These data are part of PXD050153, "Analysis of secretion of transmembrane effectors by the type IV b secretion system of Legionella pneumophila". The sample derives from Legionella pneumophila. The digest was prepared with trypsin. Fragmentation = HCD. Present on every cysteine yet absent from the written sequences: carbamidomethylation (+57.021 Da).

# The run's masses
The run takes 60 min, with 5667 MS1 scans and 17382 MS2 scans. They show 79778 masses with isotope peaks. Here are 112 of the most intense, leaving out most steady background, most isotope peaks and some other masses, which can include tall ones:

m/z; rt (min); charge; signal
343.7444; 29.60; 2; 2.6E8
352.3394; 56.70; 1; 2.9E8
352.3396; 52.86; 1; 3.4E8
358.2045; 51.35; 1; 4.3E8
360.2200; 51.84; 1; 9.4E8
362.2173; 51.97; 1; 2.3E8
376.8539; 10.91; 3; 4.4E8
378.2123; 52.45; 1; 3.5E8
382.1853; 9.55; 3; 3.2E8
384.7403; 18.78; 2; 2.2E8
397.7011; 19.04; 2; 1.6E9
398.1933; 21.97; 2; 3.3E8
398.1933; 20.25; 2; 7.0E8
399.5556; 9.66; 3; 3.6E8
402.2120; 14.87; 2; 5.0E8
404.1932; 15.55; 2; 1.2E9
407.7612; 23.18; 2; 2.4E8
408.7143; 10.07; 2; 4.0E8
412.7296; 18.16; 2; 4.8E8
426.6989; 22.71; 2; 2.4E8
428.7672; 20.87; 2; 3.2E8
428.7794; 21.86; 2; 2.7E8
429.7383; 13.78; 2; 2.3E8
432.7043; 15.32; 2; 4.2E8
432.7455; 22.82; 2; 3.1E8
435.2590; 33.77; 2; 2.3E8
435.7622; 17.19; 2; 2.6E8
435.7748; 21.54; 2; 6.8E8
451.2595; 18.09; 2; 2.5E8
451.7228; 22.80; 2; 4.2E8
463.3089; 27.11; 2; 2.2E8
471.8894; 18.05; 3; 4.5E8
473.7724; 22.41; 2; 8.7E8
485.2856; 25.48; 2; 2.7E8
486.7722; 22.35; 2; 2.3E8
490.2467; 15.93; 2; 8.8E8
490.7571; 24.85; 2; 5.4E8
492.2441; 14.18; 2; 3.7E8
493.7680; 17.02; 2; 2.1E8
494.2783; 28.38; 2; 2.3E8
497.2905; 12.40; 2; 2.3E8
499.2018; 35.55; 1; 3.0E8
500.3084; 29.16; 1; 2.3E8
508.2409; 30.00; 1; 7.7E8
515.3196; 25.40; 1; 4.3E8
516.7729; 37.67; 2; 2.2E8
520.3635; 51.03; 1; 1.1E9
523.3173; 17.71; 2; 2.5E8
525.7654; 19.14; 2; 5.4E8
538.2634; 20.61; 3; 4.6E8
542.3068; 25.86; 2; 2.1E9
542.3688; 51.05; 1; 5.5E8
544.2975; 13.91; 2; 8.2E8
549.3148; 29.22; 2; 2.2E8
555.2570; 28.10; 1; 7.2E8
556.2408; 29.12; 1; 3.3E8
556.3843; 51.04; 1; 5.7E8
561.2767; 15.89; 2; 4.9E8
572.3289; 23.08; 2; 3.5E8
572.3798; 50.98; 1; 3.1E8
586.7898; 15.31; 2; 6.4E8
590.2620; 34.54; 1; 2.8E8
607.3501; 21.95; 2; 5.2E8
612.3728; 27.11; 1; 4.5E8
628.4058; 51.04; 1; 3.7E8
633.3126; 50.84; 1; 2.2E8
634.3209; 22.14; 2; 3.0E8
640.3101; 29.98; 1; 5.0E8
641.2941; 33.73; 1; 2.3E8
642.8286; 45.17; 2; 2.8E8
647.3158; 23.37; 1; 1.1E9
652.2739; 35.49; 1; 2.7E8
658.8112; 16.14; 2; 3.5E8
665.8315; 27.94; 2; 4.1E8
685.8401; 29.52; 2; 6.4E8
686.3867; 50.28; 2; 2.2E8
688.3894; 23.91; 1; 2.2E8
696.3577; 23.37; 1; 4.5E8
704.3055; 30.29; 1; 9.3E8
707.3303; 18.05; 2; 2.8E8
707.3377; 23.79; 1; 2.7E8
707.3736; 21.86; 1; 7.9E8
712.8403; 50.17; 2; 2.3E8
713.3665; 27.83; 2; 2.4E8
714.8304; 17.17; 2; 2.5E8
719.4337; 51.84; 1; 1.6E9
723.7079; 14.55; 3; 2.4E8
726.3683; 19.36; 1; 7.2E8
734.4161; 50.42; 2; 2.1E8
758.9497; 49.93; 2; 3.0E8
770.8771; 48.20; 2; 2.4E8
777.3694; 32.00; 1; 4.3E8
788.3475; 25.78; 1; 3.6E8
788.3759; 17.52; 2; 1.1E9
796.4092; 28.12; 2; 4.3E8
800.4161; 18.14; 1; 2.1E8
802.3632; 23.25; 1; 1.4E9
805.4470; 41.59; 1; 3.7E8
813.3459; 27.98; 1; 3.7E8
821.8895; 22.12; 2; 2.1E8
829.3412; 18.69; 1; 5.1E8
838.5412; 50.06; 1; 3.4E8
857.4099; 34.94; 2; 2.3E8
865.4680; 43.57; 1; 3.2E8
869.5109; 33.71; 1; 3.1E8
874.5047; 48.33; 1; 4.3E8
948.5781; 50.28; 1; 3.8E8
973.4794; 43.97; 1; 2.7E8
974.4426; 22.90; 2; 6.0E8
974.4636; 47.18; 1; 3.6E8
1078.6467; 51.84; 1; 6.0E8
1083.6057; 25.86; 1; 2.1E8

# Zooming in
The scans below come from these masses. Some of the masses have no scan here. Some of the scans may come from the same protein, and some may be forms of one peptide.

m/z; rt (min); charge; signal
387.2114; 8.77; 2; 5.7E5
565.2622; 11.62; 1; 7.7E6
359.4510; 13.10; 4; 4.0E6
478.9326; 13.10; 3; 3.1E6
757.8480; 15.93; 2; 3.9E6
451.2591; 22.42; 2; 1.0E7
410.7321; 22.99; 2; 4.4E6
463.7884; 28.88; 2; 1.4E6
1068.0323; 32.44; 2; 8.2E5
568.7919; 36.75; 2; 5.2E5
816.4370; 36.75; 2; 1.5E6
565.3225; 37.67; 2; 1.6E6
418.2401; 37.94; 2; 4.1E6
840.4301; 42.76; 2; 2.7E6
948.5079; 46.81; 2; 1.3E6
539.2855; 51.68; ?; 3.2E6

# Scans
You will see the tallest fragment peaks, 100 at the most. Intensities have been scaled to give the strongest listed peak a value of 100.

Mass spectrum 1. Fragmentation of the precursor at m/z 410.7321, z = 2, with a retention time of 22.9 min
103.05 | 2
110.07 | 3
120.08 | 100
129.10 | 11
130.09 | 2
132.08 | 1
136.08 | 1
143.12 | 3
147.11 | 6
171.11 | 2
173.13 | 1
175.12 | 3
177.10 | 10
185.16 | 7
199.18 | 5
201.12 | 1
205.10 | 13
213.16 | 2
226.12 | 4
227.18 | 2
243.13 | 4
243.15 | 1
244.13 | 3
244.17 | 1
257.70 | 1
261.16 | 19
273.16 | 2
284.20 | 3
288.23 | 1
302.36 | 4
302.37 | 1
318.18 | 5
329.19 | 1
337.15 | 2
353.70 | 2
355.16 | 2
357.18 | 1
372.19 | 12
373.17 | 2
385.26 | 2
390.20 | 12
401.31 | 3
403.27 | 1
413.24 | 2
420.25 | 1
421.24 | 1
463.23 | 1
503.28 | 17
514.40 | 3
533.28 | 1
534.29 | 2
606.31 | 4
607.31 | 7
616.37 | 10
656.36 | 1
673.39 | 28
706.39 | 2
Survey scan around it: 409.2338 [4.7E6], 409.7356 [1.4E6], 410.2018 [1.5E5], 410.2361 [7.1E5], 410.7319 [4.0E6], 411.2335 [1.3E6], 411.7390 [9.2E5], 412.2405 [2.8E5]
Peak identities: y(1) (147.11), y(2) (261.16), y(3) (390.20), y(4) (503.28), y(5) (616.37), y(6) (673.39), b(2) (205.10), b(3) (318.18), y(1)-H2O (129.10), y(1)-NH3 (130.09), y(2)-H2O (243.15), y(2)-NH3 (244.13), y(3)-H2O (372.19), y(3)-NH3 (373.17), y(6)-NH3 (656.36), a(2) (177.10), GL-CO internal (143.12), GL internal (171.11), LI-CO internal (199.18), LI internal (227.18), IE internal (243.13), GLI internal (284.20), IEN internal (357.18), GLIE internal (413.24), imm F (120.08)
Peptide matches:
- FGLIENK (99%)
Source protein: Aminotransferase (JBK99_05850, A0A378KEY9)

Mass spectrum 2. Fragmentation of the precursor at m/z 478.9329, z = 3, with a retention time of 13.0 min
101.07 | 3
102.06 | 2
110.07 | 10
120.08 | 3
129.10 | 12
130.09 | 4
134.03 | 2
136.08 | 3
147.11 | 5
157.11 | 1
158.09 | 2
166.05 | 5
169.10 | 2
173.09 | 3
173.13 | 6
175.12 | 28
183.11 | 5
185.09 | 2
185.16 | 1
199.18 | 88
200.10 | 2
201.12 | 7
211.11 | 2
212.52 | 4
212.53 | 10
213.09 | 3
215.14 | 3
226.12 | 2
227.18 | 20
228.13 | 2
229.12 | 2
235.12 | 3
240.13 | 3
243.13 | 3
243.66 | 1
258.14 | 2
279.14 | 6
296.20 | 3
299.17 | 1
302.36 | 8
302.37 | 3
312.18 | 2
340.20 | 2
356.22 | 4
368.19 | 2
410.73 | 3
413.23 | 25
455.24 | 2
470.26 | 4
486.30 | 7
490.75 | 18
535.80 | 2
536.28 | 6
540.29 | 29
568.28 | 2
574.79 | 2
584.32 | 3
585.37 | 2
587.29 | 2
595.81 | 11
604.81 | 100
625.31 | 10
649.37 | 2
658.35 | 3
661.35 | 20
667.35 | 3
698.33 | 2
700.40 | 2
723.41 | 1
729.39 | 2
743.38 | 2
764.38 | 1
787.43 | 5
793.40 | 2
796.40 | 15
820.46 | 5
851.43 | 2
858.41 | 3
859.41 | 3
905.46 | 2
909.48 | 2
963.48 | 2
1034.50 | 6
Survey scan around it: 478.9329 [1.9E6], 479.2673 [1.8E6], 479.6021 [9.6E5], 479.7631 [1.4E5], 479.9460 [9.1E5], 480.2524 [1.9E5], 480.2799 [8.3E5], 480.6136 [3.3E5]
Peak identities: y(1) (175.12), y(2) (312.18), y(3) (413.23), y(5) (625.31), y(7)²⁺ (455.24), y(8)²⁺ (490.75), y(9)²⁺ (540.29), y(10)²⁺ (604.81), y(11)²⁺ (661.35), b(2) (227.18), b(3) (356.22), y(1)-H2O (157.11), y(1)-NH3 (158.09), y(6)-NH3 (764.38), y(8)-NH3 (963.48), y(10)-H2O²⁺ (595.81), a(2) (199.18), PD-CO internal (185.09), AQ internal (200.10), EV-CO internal (201.12), EV-H2O internal (211.11), PD internal (213.09), IE-CO internal (215.14), EV internal (229.12), IE internal (243.13), VAQ internal (299.17), imm Q (101.07), imm E (102.06), imm H (110.07)
Peptide matches:
- LIEVAQRPDTHR (99%)
Source protein: Aminotransferase (JBK99_05850, A0A378KEY9)

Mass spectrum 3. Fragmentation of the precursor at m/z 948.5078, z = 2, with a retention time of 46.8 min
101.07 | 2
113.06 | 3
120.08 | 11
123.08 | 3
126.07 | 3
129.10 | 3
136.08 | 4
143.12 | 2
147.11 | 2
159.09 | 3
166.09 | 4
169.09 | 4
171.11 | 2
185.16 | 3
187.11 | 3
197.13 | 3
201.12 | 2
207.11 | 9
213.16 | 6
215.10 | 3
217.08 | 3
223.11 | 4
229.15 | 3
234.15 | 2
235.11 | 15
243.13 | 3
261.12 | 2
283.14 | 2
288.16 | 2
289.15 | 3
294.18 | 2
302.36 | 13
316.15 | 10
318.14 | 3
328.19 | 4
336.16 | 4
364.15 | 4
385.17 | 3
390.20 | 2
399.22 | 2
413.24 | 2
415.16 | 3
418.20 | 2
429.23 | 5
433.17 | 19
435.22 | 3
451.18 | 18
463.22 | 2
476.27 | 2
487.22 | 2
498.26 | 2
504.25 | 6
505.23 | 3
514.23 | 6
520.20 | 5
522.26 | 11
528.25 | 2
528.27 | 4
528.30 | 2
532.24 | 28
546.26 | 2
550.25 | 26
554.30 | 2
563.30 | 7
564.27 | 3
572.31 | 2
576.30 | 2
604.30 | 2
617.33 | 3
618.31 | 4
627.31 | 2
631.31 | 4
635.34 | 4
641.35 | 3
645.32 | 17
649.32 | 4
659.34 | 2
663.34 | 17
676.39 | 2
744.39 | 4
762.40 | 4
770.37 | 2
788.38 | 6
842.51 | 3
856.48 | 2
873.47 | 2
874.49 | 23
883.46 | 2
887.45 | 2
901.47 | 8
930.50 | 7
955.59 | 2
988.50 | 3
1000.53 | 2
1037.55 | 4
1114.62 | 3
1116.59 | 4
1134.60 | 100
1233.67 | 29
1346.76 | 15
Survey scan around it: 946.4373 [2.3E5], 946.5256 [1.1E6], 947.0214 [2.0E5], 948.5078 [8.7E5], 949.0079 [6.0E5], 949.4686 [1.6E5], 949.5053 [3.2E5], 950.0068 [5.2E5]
Peak identities: y(1) (147.11), y(2) (234.15), y(4) (476.27), y(5) (563.30), y(6) (676.39), y(8) (874.49), y(9) (1037.55), y(10) (1134.60), y(11) (1233.67), y(12) (1346.76), b(2) (235.11), b(3) (336.16), b(4) (451.18), b(5) (550.25), b(6) (663.34), b(7) (762.40), y(1)-H2O (129.10), y(8)-H2O (856.48), y(8)-NH3²⁺ (429.23), y(10)-H2O (1116.59), b(3)-H2O (318.14), b(4)-H2O (433.17), b(5)-H2O (532.24), b(6)-H2O (645.32), b(7)-H2O (744.39), a(2) (207.11), a(5) (522.26), a(6) (635.34), VI-CO internal (185.16), DV-CO internal (187.11), VP internal (197.13), LS internal (201.12), VI internal (213.16), DV internal (215.10), TD internal (217.08), EI internal (243.13), PY internal (261.12), TDV internal (316.15), DVI internal (328.19), FTD internal (364.15), PTLS internal (399.22), FTDV internal (463.22), PTLSE internal (528.27), PYPTL internal (572.31), PTLSEI internal (641.35), PYPTLS internal (659.34), imm F (120.08), imm Y (136.08)
Peptide matches:
- SFTDVIVPYPTLSEISK (99%)
Source protein: Mercuric reductase (JBJ86_03060, A0AAN5T0P2)

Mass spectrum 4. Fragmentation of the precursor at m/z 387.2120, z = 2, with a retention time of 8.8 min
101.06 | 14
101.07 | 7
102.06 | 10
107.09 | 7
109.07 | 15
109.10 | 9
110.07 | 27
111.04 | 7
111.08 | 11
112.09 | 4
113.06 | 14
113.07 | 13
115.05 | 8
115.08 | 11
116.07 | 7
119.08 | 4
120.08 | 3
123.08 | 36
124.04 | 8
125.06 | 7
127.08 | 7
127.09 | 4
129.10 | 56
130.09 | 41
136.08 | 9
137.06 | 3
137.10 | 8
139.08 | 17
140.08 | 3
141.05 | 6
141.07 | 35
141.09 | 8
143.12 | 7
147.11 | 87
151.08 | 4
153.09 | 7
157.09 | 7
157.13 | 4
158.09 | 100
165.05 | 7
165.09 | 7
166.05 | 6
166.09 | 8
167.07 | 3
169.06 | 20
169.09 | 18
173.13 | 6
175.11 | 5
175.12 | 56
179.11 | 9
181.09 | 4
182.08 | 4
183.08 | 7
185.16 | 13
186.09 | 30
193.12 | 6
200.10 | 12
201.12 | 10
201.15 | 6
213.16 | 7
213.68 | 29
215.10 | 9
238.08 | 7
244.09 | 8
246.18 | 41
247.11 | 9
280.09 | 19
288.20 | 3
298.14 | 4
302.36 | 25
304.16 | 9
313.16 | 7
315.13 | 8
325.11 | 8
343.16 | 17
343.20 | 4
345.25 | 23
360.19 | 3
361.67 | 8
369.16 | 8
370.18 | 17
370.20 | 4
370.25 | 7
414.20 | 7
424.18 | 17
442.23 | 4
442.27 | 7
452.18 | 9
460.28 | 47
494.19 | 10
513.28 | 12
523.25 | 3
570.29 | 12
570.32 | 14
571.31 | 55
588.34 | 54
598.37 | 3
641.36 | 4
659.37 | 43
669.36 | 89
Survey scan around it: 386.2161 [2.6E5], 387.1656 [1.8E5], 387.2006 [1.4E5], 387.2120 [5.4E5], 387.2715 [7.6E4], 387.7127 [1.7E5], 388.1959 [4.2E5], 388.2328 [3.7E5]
Peak identities: y(1) (147.11), y(2) (246.18), y(3) (345.25), y(4) (460.28), y(5) (588.34), y(6) (659.37), b(2) (186.09), y(1)-H2O (129.10), y(1)-NH3 (130.09), y(4)-H2O (442.27), y(5)-H2O (570.32), y(5)-NH3 (571.31), y(6)-H2O (641.36), b(2)-NH3 (169.06), a(2) (158.09), AQD internal (315.13), QDV internal (343.16), AQDV internal (414.20), QDVV internal (442.23), imm Q (101.07)
Peptide matches:
- NAQDVVK (99%)
Source protein: CAP domain-containing protein (NCTC12000_01035, A0A378K2B5)

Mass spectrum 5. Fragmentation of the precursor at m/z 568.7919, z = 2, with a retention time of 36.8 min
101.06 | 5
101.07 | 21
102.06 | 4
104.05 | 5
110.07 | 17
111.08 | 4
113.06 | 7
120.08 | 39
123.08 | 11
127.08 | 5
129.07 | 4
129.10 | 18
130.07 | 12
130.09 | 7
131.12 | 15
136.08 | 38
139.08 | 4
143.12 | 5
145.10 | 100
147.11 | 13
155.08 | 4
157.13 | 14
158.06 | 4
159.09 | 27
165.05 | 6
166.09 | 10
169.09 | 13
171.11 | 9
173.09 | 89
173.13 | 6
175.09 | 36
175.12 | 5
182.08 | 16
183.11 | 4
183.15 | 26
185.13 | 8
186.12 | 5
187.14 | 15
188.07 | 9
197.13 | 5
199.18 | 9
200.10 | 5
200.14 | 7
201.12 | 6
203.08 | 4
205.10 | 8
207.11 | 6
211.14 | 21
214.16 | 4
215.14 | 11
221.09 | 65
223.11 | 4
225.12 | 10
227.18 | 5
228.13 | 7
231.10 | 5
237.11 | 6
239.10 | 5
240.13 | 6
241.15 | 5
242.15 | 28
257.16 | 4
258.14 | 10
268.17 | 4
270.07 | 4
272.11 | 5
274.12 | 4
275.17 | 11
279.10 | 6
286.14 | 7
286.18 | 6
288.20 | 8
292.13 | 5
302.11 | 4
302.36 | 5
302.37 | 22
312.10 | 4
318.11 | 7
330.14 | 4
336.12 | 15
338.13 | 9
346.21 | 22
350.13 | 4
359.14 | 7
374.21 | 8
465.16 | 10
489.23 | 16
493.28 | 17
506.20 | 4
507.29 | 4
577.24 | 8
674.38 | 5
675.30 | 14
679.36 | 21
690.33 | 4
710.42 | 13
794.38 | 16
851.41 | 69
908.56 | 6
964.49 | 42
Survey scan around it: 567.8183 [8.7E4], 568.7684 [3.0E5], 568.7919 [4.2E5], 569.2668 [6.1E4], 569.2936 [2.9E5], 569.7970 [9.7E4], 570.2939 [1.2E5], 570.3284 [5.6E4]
Peak identities: y(1) (147.11), y(2) (275.17), y(3) (346.21), y(4) (493.28), y(5) (679.36), y(6) (794.38), y(7) (851.41), y(8) (964.49), b(2) (173.09), b(3) (286.18), y(1)-H2O (129.10), y(1)-NH3 (130.09), y(2)-H2O (257.16), y(2)-NH3 (258.14), b(2)-H2O (155.08), b(3)-H2O (268.17), a(2) (145.10), ALG internal (242.15), LGD internal (286.14), GDW internal (359.14), GDWF internal (506.20), imm Q (101.07), imm F (120.08), imm W (159.09)
Peptide matches:
- TALGDWFAQK (99%)
Source protein: Mercuric reductase (JBJ86_03060, A0AAN5T0P2)

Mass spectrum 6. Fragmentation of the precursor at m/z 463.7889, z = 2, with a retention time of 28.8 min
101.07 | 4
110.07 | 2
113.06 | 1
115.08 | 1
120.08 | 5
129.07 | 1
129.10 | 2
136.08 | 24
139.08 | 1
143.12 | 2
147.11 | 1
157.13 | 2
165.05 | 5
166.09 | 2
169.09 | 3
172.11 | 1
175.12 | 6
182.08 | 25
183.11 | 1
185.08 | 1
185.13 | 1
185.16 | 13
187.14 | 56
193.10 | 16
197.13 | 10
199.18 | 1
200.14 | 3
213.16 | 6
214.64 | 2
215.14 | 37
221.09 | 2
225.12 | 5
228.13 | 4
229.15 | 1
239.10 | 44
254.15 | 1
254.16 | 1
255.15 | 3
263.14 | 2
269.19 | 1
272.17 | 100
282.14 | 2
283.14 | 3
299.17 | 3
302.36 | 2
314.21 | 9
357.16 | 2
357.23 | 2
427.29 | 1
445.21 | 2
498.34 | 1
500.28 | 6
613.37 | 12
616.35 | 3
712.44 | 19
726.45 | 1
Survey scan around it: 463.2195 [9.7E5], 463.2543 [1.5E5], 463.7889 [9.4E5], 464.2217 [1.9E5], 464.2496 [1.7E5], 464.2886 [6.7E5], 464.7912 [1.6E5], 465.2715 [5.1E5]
Peak identities: y(1) (175.12), y(2) (272.17), y(4) (500.28), y(5) (613.37), y(6) (712.44), b(2) (215.14), b(3) (314.21), b(4) (427.29), y(2)-H2O (254.16), y(2)-NH3 (255.15), b(2)-H2O (197.13), a(2) (187.14), LV-CO internal (185.16), LV internal (213.16)
Peptide matches:
- TLVIIDPR (98%)
Source protein: Acyltransferase (I8Y58_001971, A0AAN5R5H6)

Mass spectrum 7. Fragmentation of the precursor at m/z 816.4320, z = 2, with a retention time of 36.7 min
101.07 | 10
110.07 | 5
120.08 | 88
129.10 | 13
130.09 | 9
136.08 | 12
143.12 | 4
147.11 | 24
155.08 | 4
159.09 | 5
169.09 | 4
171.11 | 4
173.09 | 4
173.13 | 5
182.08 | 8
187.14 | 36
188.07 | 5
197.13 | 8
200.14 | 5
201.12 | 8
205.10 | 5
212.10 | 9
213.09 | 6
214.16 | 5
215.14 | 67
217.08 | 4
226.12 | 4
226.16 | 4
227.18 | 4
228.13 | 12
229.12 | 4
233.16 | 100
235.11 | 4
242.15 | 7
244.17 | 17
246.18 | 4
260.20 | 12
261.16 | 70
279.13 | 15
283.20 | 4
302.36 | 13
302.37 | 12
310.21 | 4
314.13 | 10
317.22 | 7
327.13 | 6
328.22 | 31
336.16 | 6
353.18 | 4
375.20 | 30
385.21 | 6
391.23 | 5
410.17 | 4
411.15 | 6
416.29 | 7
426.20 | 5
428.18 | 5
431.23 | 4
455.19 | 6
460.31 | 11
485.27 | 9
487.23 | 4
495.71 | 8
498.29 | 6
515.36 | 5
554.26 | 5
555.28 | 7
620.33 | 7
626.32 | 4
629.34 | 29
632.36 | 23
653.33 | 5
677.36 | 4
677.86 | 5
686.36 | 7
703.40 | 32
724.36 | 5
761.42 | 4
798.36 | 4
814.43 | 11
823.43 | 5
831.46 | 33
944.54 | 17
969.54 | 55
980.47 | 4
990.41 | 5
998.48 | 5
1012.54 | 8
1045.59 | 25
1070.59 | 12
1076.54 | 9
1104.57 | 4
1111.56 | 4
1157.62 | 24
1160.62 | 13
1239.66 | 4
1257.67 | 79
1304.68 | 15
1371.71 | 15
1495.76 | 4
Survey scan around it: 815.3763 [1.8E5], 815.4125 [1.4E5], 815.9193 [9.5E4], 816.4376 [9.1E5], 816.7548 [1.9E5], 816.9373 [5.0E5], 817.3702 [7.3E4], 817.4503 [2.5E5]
Peak identities: y(1) (147.11), y(2) (260.20), y(4) (460.31), y(6) (632.36), y(7) (703.40), y(8) (831.46), y(9) (944.54), y(10) (1045.59), y(11) (1160.62), y(12) (1257.67), y(12)²⁺ (629.34), y(13) (1371.71), y(13)²⁺ (686.36), b(2) (261.16), b(3) (375.20), y(1)-H2O (129.10), y(1)-NH3 (130.09), y(8)-NH3 (814.43), y(12)-H2O (1239.66), y(12)-H2O²⁺ (620.33), y(13)-H2O²⁺ (677.36), a(2) (233.16), SI-CO internal (173.13), LN-CO internal (200.14), SI internal (201.12), NP internal (212.10), PD internal (213.09), LQ-CO internal (214.16), DT internal (217.08), II internal (227.18), LN internal (228.13), LQ internal (242.15), PDT internal (314.13), NPD internal (327.13), NPDT internal (428.18), PDTLQ internal (555.28), PDTLQA internal (626.32), imm Q (101.07), imm F (120.08), y(13)-H2O²⁺ M+1 (677.86)
Peptide matches:
- FLNPDTLQAGDSIIK (90%)
Source protein: Mercuric reductase (JBJ86_03060, A0AAN5T0P2)
Looks chimeric with: TLLFSTPQNDVVAVK (2+, m/z 816.45): b(2) (215.14), y(2) (246.18), y(3) (317.22), b(3) (328.22), y(4) (416.29), y(5) (515.36), y(9) (969.54), y(10) (1070.59), y(11) (1157.62), y(12) (1304.68)

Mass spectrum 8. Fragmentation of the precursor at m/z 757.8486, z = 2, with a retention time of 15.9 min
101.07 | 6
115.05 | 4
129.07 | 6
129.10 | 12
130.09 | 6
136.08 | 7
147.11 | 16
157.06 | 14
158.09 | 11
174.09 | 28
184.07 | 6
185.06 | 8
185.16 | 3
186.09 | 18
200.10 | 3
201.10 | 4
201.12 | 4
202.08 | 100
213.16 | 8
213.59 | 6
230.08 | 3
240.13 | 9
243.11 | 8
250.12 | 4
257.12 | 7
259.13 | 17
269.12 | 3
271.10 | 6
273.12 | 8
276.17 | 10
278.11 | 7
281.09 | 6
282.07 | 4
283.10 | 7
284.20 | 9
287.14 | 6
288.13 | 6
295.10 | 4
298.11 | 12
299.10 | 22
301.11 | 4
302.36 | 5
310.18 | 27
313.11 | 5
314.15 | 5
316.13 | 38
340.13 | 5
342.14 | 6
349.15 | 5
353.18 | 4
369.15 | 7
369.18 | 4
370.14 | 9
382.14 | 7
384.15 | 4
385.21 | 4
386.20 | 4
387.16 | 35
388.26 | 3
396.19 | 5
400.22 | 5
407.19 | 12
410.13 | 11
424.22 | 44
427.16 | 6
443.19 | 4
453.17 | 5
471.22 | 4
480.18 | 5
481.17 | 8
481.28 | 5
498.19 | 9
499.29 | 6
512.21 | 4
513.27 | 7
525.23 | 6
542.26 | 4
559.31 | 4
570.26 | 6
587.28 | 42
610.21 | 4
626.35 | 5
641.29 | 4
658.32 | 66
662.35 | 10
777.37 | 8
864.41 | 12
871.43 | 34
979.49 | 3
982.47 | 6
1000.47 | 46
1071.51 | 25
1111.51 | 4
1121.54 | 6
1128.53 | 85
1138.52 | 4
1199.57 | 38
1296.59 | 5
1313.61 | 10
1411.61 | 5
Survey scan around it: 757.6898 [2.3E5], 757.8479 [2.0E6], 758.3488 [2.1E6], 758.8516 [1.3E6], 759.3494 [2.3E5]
Peak identities: y(1) (147.11), y(2) (310.18), y(3) (424.22), y(4) (587.28), y(5) (658.32), y(7) (871.43), y(8) (1000.47), y(9) (1071.51), y(10) (1128.53), y(11) (1199.57), y(12) (1313.61), b(2) (202.08), b(3) (316.13), b(4) (387.16), y(1)-H2O (129.10), y(1)-NH3 (130.09), y(3)-NH3 (407.19), y(4)-NH3 (570.26), y(5)-NH3 (641.29), y(8)-H2O (982.47), y(10)-NH3 (1111.51), y(12)-NH3 (1296.59), b(2)-H2O (184.07), b(2)-NH3 (185.06), b(3)-H2O (298.11), b(3)-NH3 (299.10), b(4)-H2O (369.15), b(4)-NH3 (370.14), b(5)-NH3 (427.16), b(6)-NH3 (498.19), a(2) (174.09), a(3) (288.13), AG-CO internal (101.07), AG internal (129.07), NA-CO internal (158.09), NA internal (186.09), AGA internal (200.10), NAG internal (243.11), YN-CO internal (250.12), SNA internal (273.12), YN internal (278.11), NAGA internal (314.15), AYN internal (349.15), AYNY internal (512.21), imm Y (136.08)
Peptide matches:
- NSNAGAENVAYNYK (99%)
Source protein: CAP domain-containing protein (NCTC12000_01035, A0A378K2B5)

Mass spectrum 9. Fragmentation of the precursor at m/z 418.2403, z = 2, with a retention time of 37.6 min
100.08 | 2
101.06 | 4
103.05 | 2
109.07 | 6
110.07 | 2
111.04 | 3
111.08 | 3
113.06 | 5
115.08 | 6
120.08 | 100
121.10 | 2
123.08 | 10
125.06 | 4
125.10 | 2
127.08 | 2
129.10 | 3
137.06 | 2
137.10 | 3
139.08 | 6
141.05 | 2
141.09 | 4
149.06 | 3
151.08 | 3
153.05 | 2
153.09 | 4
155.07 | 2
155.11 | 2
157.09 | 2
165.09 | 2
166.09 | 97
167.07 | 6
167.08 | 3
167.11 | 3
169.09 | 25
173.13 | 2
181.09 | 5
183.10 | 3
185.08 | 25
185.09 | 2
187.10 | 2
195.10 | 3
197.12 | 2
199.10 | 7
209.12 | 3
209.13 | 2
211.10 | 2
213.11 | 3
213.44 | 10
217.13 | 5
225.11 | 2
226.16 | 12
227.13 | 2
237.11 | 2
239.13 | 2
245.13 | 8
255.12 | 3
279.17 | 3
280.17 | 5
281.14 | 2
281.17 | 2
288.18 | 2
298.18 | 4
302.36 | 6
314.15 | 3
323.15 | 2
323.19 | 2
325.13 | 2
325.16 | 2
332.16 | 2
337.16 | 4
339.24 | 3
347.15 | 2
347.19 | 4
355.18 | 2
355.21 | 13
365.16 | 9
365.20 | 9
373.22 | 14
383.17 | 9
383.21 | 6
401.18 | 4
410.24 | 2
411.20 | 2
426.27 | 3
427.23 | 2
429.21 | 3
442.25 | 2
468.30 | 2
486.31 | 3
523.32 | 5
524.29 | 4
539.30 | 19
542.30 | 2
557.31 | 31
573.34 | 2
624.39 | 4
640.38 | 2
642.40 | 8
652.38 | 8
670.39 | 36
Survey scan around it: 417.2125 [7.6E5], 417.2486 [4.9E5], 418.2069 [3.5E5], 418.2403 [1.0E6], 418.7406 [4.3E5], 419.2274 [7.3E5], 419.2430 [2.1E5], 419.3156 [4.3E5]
Peak identities: y(1) (166.09), y(2) (279.17), b(2) (226.16), b(3) (373.22), b(5) (557.31), b(6) (670.39), b(2)-NH3 (209.13), b(3)-H2O (355.21), b(4)-NH3²⁺ (227.13), b(5)-H2O (539.30), b(6)-H2O (652.38), a(6) (642.40), PS-H2O internal (167.08), PS internal (185.09), PF-CO internal (217.13), PF internal (245.13), PSI-H2O internal (280.17), PSI internal (298.18), FPS-H2O internal (314.15), FPS internal (332.16), PFPS internal (429.21), PFPSI internal (542.30), imm F (120.08)
Peptide matches:
- KPFPSIF (70%)
- something else (30%)
Source protein: CAP domain-containing protein (NCTC12000_01035, A0A378K2B5), if the peptide is right

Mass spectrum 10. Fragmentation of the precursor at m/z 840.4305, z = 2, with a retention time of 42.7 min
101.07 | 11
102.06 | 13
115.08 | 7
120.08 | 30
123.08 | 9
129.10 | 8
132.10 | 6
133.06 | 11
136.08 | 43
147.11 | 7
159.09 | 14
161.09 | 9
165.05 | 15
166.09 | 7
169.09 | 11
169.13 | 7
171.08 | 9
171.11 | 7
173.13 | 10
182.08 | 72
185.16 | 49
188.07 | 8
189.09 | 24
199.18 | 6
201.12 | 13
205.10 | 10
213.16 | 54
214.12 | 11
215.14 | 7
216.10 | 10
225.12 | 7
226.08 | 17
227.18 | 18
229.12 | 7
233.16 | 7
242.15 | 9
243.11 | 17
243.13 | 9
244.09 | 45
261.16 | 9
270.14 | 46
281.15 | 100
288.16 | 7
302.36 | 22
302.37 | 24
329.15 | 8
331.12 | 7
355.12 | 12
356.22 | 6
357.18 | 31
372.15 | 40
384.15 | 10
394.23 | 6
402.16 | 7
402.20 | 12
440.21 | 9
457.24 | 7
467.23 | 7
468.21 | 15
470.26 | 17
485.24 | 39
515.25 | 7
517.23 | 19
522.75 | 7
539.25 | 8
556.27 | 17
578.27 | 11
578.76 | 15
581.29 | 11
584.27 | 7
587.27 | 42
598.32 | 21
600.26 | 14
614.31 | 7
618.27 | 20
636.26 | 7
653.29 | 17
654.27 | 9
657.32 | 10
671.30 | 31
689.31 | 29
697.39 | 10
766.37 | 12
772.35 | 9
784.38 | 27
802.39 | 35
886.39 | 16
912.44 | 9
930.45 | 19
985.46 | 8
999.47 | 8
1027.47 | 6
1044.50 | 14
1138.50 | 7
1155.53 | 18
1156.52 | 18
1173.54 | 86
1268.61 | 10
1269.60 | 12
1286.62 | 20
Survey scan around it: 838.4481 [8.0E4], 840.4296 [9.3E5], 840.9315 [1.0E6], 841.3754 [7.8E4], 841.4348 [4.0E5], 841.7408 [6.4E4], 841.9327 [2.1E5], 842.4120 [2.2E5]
Peak identities: y(1) (182.08), y(2) (281.15), y(3) (394.23), b(2) (189.09), b(3) (288.16), b(4) (402.20), b(5) (517.23), b(6) (618.27), b(7) (689.31), b(8) (802.39), b(9) (930.45), b(10) (1044.50), b(11) (1173.54), b(12) (1286.62), b(2)-H2O (171.08), b(3)-H2O (270.14), b(6)-H2O (600.26), b(7)-H2O (671.30), b(8)-H2O (784.38), b(9)-H2O (912.44), b(10)-NH3 (1027.47), b(11)-H2O (1155.53), b(11)-NH3 (1156.52), b(12)-H2O (1268.61), b(12)-NH3 (1269.60), a(2) (161.09), TV-CO internal (173.13), LV-CO internal (185.16), IL-CO internal (199.18), TV internal (201.12), LV internal (213.16), VN internal (214.12), EI-CO internal (215.14), NE-CO internal (216.10), EI-H2O internal (225.12), NE-H2O internal (226.08), IL internal (227.18), IQ internal (242.15), QN internal (243.11), EI internal (243.13), NE internal (244.09), VND internal (329.15), NDT internal (331.12), EIL internal (356.22), NEI internal (357.18), QNE internal (372.15), NDTA internal (402.16), NEIL internal (470.26), IQNE internal (485.24), imm Q (101.07), imm E (102.06), imm Y (136.08)
Peptide matches:
- STVNDTAIQNEILVY (99%)
Source protein: CAP domain-containing protein (NCTC12000_01035, A0A378K2B5)

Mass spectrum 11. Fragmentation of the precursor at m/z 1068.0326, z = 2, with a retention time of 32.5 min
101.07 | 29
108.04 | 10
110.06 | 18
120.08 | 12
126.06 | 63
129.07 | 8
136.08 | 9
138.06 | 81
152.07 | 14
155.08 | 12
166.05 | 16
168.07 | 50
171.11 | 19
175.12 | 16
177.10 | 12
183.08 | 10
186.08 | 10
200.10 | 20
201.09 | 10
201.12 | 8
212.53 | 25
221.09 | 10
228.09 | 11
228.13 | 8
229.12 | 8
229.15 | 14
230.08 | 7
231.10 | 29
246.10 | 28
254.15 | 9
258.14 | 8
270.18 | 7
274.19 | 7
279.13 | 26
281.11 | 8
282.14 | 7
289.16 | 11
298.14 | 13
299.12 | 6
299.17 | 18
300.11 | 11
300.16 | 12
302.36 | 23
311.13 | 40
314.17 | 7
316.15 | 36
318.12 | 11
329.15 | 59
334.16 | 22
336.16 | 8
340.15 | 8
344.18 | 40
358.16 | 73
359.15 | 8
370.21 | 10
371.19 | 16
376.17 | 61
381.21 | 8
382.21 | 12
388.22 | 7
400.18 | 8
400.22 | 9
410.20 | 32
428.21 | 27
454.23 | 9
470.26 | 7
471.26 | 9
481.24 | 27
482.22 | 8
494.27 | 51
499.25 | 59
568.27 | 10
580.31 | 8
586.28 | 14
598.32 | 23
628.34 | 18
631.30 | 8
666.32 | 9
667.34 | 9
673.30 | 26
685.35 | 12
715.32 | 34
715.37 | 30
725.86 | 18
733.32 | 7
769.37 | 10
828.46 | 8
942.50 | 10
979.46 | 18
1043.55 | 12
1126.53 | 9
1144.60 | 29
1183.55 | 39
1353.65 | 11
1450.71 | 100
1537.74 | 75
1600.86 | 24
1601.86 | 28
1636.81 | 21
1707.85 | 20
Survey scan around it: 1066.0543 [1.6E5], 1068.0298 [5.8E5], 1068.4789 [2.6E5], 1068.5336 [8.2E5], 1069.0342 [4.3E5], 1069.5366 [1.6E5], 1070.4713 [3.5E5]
Peak identities: y(1) (175.12), y(2) (274.19), y(4) (494.27), y(6) (666.32), y(9) (979.46), y(10) (1126.53), y(11) (1183.55), y(13) (1353.65), y(14) (1450.71), y(14)²⁺ (725.86), y(15) (1537.74), y(15)²⁺ (769.37), y(16) (1636.81), y(17) (1707.85), b(2) (201.09), b(3) (329.15), b(4) (428.21), b(5) (499.25), b(6) (598.32), b(7) (685.35), b(2)-H2O (183.08), b(3)-H2O (311.13), b(4)-H2O (410.20), b(5)-H2O (481.24), b(5)-NH3 (482.22), b(6)-H2O (580.31), b(7)-H2O (667.34), a(4) (400.22), a(5) (471.26), GIG internal (228.13), GDG internal (230.08), AVS internal (258.14), VAV internal (270.18), AQV internal (299.17), AQVA internal (370.21), imm Q (101.07), imm F (120.08), imm Y (136.08)
Peptide matches:
- EAQVAVSPGIGFGQQGDGYVR (99%)
Source protein: Aminotransferase (JBK99_05850, A0A378KEY9)

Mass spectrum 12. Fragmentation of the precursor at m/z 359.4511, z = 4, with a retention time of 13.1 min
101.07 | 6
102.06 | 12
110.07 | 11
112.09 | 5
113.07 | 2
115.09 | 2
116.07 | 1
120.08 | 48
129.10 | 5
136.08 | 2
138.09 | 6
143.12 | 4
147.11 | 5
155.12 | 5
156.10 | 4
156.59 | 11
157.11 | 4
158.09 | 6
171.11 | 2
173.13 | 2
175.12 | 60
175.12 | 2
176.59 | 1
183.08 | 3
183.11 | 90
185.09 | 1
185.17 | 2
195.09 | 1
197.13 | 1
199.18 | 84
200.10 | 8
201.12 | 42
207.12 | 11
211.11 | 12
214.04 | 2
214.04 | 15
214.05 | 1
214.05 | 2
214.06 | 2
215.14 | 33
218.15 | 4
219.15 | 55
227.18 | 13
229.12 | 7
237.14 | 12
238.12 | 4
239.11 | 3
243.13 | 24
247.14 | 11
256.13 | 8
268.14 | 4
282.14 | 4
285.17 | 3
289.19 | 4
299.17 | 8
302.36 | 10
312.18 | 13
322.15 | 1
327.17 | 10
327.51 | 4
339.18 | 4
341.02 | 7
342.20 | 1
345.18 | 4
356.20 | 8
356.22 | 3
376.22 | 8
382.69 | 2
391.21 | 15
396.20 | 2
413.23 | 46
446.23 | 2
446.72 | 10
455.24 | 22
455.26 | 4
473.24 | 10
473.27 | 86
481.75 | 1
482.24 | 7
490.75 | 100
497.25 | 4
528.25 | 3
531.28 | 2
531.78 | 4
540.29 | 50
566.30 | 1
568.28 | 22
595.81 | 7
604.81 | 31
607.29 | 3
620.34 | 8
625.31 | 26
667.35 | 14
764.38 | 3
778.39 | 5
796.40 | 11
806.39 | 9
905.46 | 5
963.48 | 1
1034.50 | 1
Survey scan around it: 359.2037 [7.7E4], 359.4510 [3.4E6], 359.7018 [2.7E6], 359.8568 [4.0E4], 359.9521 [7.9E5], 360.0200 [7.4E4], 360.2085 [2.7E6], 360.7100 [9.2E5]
The same neutral mass as scan 2, at another charge and at about the same time. Recurring here: scan 2's y(1), y(2), y(3), y(5), y(7)²⁺, y(8)²⁺, y(9)²⁺ and y(10)²⁺.
Peak identities: y(1) (175.12), y(2) (312.18), y(2)²⁺ (156.59), y(3) (413.23), y(3)²⁺ (207.12), y(4) (528.25), y(5) (625.31), y(6)²⁺ (391.21), y(7)²⁺ (455.24), y(8)²⁺ (490.75), y(8)³⁺ (327.51), y(9)²⁺ (540.29), y(10)²⁺ (604.81), b(2) (227.18), b(3) (356.22), y(1)-H2O (157.11), y(1)-NH3 (158.09), y(3)-NH3 (396.20), y(5)-H2O (607.29), y(6)-NH3 (764.38), y(6)-NH3²⁺ (382.69), y(7)-H2O²⁺ (446.23), y(7)-NH3²⁺ (446.72), y(8)-NH3 (963.48), y(8)-H2O²⁺ (481.75), y(8)-NH3²⁺ (482.24), y(9)-H2O²⁺ (531.28), y(9)-NH3²⁺ (531.78), y(10)-H2O²⁺ (595.81), a(2) (199.18), VA-CO internal (143.12), VA internal (171.11), AQ internal (200.10), EV-CO internal (201.12), EV-H2O internal (211.11), IE-CO internal (215.14), EV internal (229.12), TH internal (239.11), IE internal (243.13), QR internal (285.17), VAQ internal (299.17), IEV internal (342.20), AQR internal (356.20), QRPD internal (497.25), imm Q (101.07), imm E (102.06), imm H (110.07), imm R-NH3 (112.09)
Peptide matches:
- LIEVAQRPDTHR (99%)
Source protein: Aminotransferase (JBK99_05850, A0A378KEY9)

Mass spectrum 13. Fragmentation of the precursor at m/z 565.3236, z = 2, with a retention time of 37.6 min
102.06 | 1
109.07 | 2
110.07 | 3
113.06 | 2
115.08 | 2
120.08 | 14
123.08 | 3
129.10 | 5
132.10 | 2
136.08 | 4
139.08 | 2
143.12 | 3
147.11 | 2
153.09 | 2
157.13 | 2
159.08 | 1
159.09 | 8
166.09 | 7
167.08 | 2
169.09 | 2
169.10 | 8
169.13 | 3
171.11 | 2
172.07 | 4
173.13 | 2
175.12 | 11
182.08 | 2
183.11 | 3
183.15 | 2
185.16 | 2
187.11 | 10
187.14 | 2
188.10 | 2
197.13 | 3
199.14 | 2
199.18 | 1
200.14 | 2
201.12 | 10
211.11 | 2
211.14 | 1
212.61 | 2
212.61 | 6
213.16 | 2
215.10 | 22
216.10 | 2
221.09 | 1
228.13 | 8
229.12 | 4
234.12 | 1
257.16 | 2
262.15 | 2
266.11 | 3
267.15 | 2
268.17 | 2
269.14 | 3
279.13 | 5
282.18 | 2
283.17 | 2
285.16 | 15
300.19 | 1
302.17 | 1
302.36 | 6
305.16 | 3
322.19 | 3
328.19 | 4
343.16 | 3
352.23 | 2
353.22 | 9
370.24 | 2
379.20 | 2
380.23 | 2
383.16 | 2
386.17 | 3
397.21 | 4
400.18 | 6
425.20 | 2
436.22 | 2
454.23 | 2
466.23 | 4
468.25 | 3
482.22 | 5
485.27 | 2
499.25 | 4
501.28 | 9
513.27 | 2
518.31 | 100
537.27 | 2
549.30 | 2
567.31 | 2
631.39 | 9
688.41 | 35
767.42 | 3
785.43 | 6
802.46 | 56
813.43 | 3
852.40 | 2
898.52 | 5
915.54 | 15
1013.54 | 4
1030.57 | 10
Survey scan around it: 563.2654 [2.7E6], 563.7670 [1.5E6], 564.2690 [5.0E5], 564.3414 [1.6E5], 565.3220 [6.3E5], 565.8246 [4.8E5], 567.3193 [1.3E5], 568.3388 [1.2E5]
Peak identities: y(1) (175.12), y(2) (322.19), y(4) (518.31), y(5) (631.39), y(6) (688.41), y(7) (802.46), y(8) (915.54), y(9) (1030.57), b(2) (215.10), b(3) (328.19), b(5) (499.25), y(2)-NH3 (305.16), y(4)-NH3 (501.28), y(7)-NH3 (785.43), y(8)-NH3 (898.52), y(9)-NH3 (1013.54), b(4)-NH3 (425.20), b(5)-NH3 (482.22), a(2) (187.11), a(3) (300.19), GI-CO internal (143.12), PV-CO internal (169.13), GI internal (171.11), NG internal (172.07), IP-CO internal (183.15), PV internal (197.13), IN-CO internal (200.14), DI-CO internal (201.12), IP internal (211.14), IN internal (228.13), DI internal (229.12), GIP internal (268.17), ING internal (285.16), DIN internal (343.16), DING internal (400.18), imm F (120.08)
Peptide matches:
- VDINGIPVFR (99%)
Source protein: Acyltransferase (I8Y58_001971, A0AAN5R5H6)

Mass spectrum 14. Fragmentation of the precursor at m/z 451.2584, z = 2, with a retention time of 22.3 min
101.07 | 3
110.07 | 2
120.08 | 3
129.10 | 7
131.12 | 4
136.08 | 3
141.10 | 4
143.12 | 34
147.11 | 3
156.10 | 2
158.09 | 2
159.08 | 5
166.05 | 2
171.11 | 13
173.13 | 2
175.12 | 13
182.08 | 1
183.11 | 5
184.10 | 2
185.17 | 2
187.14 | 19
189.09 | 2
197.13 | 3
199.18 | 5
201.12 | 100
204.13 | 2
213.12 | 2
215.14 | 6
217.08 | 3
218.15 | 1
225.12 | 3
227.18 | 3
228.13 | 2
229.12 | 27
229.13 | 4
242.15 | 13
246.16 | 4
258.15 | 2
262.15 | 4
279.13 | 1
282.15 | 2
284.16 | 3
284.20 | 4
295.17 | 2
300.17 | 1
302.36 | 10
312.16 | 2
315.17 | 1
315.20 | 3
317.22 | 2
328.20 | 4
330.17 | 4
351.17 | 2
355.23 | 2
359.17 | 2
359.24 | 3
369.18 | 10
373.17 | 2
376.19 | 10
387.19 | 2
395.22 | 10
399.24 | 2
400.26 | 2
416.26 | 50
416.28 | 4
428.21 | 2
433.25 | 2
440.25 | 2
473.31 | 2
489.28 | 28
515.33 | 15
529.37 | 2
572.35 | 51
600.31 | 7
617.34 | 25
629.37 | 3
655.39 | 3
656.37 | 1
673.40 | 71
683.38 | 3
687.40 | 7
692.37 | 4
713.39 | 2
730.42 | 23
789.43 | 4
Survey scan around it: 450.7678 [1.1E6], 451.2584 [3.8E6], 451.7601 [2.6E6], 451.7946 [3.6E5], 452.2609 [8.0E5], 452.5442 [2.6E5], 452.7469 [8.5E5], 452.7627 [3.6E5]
Peak identities: y(1) (175.12), y(2) (246.16), y(3) (359.24), y(4) (416.26), y(5) (515.33), y(6) (572.35), y(7) (673.40), b(2) (229.12), b(3) (330.17), b(4) (387.19), y(1)-NH3 (158.09), y(2)-NH3 (229.13), y(4)-NH3 (399.24), y(7)-H2O (655.39), y(7)-H2O²⁺ (328.20), b(3)-H2O (312.16), b(4)-H2O (369.18), a(2) (201.12), GI-CO internal (143.12), TG internal (159.08), GI internal (171.11), LT-CO internal (187.14), LT-H2O internal (197.13), LT internal (215.14), GIA internal (242.15), TGV internal (258.15), TGVG internal (315.17)
Peptide matches:
- DLTGVGIAR (99%)
Source protein: CAP domain-containing protein (NCTC12000_01035, A0A378K2B5)

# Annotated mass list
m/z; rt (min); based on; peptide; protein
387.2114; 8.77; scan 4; NAQDVVK; CAP domain-containing protein (A0A378K2B5)
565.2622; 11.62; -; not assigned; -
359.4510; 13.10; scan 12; LIEVAQRPDTHR; Aminotransferase (A0A378KEY9)
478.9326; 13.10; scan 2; LIEVAQRPDTHR; Aminotransferase (A0A378KEY9)
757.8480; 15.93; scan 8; NSNAGAENVAYNYK; CAP domain-containing protein (A0A378K2B5)
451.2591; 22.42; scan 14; DLTGVGIAR; CAP domain-containing protein (A0A378K2B5)
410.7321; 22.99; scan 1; FGLIENK; Aminotransferase (A0A378KEY9)
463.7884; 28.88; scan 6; TLVIIDPR; Acyltransferase (A0AAN5R5H6)
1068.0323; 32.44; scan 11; EAQVAVSPGIGFGQQGDGYVR; Aminotransferase (A0A378KEY9)
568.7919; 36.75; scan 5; TALGDWFAQK; Mercuric reductase (A0AAN5T0P2)
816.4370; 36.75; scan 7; FLNPDTLQAGDSIIK; Mercuric reductase (A0AAN5T0P2)
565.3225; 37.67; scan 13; VDINGIPVFR; Acyltransferase (A0AAN5R5H6)
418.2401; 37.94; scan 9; KPFPSIF (uncertain); CAP domain-containing protein (A0A378K2B5), if the peptide is right
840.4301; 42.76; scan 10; STVNDTAIQNEILVY; CAP domain-containing protein (A0A378K2B5)
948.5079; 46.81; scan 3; SFTDVIVPYPTLSEISK; Mercuric reductase (A0AAN5T0P2)
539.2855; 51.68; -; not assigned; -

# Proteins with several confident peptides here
- Scans 1, 2, 11 and 12: 3 peptides of Aminotransferase (JBK99_05850, A0A378KEY9). These scans cover residues 52-63 and 347-374 of its 397 residues.
- Scans 3, 5 and 7: 3 peptides of Mercuric reductase (JBJ86_03060, A0AAN5T0P2). These scans cover residues 109-118, 359-373 and 671-687 of its 714 residues.
- Scans 4, 8, 10 and 14: 4 peptides of CAP domain-containing protein (NCTC12000_01035, A0A378K2B5). These scans cover residues 31-45, 100-120 and 137-145 of its 184 residues. Scan 9 may belong here too.
- Scans 6 and 13: 2 peptides of Acyltransferase (I8Y58_001971, A0AAN5R5H6). These scans cover residues 603-610 and 621-630 of its 657 residues.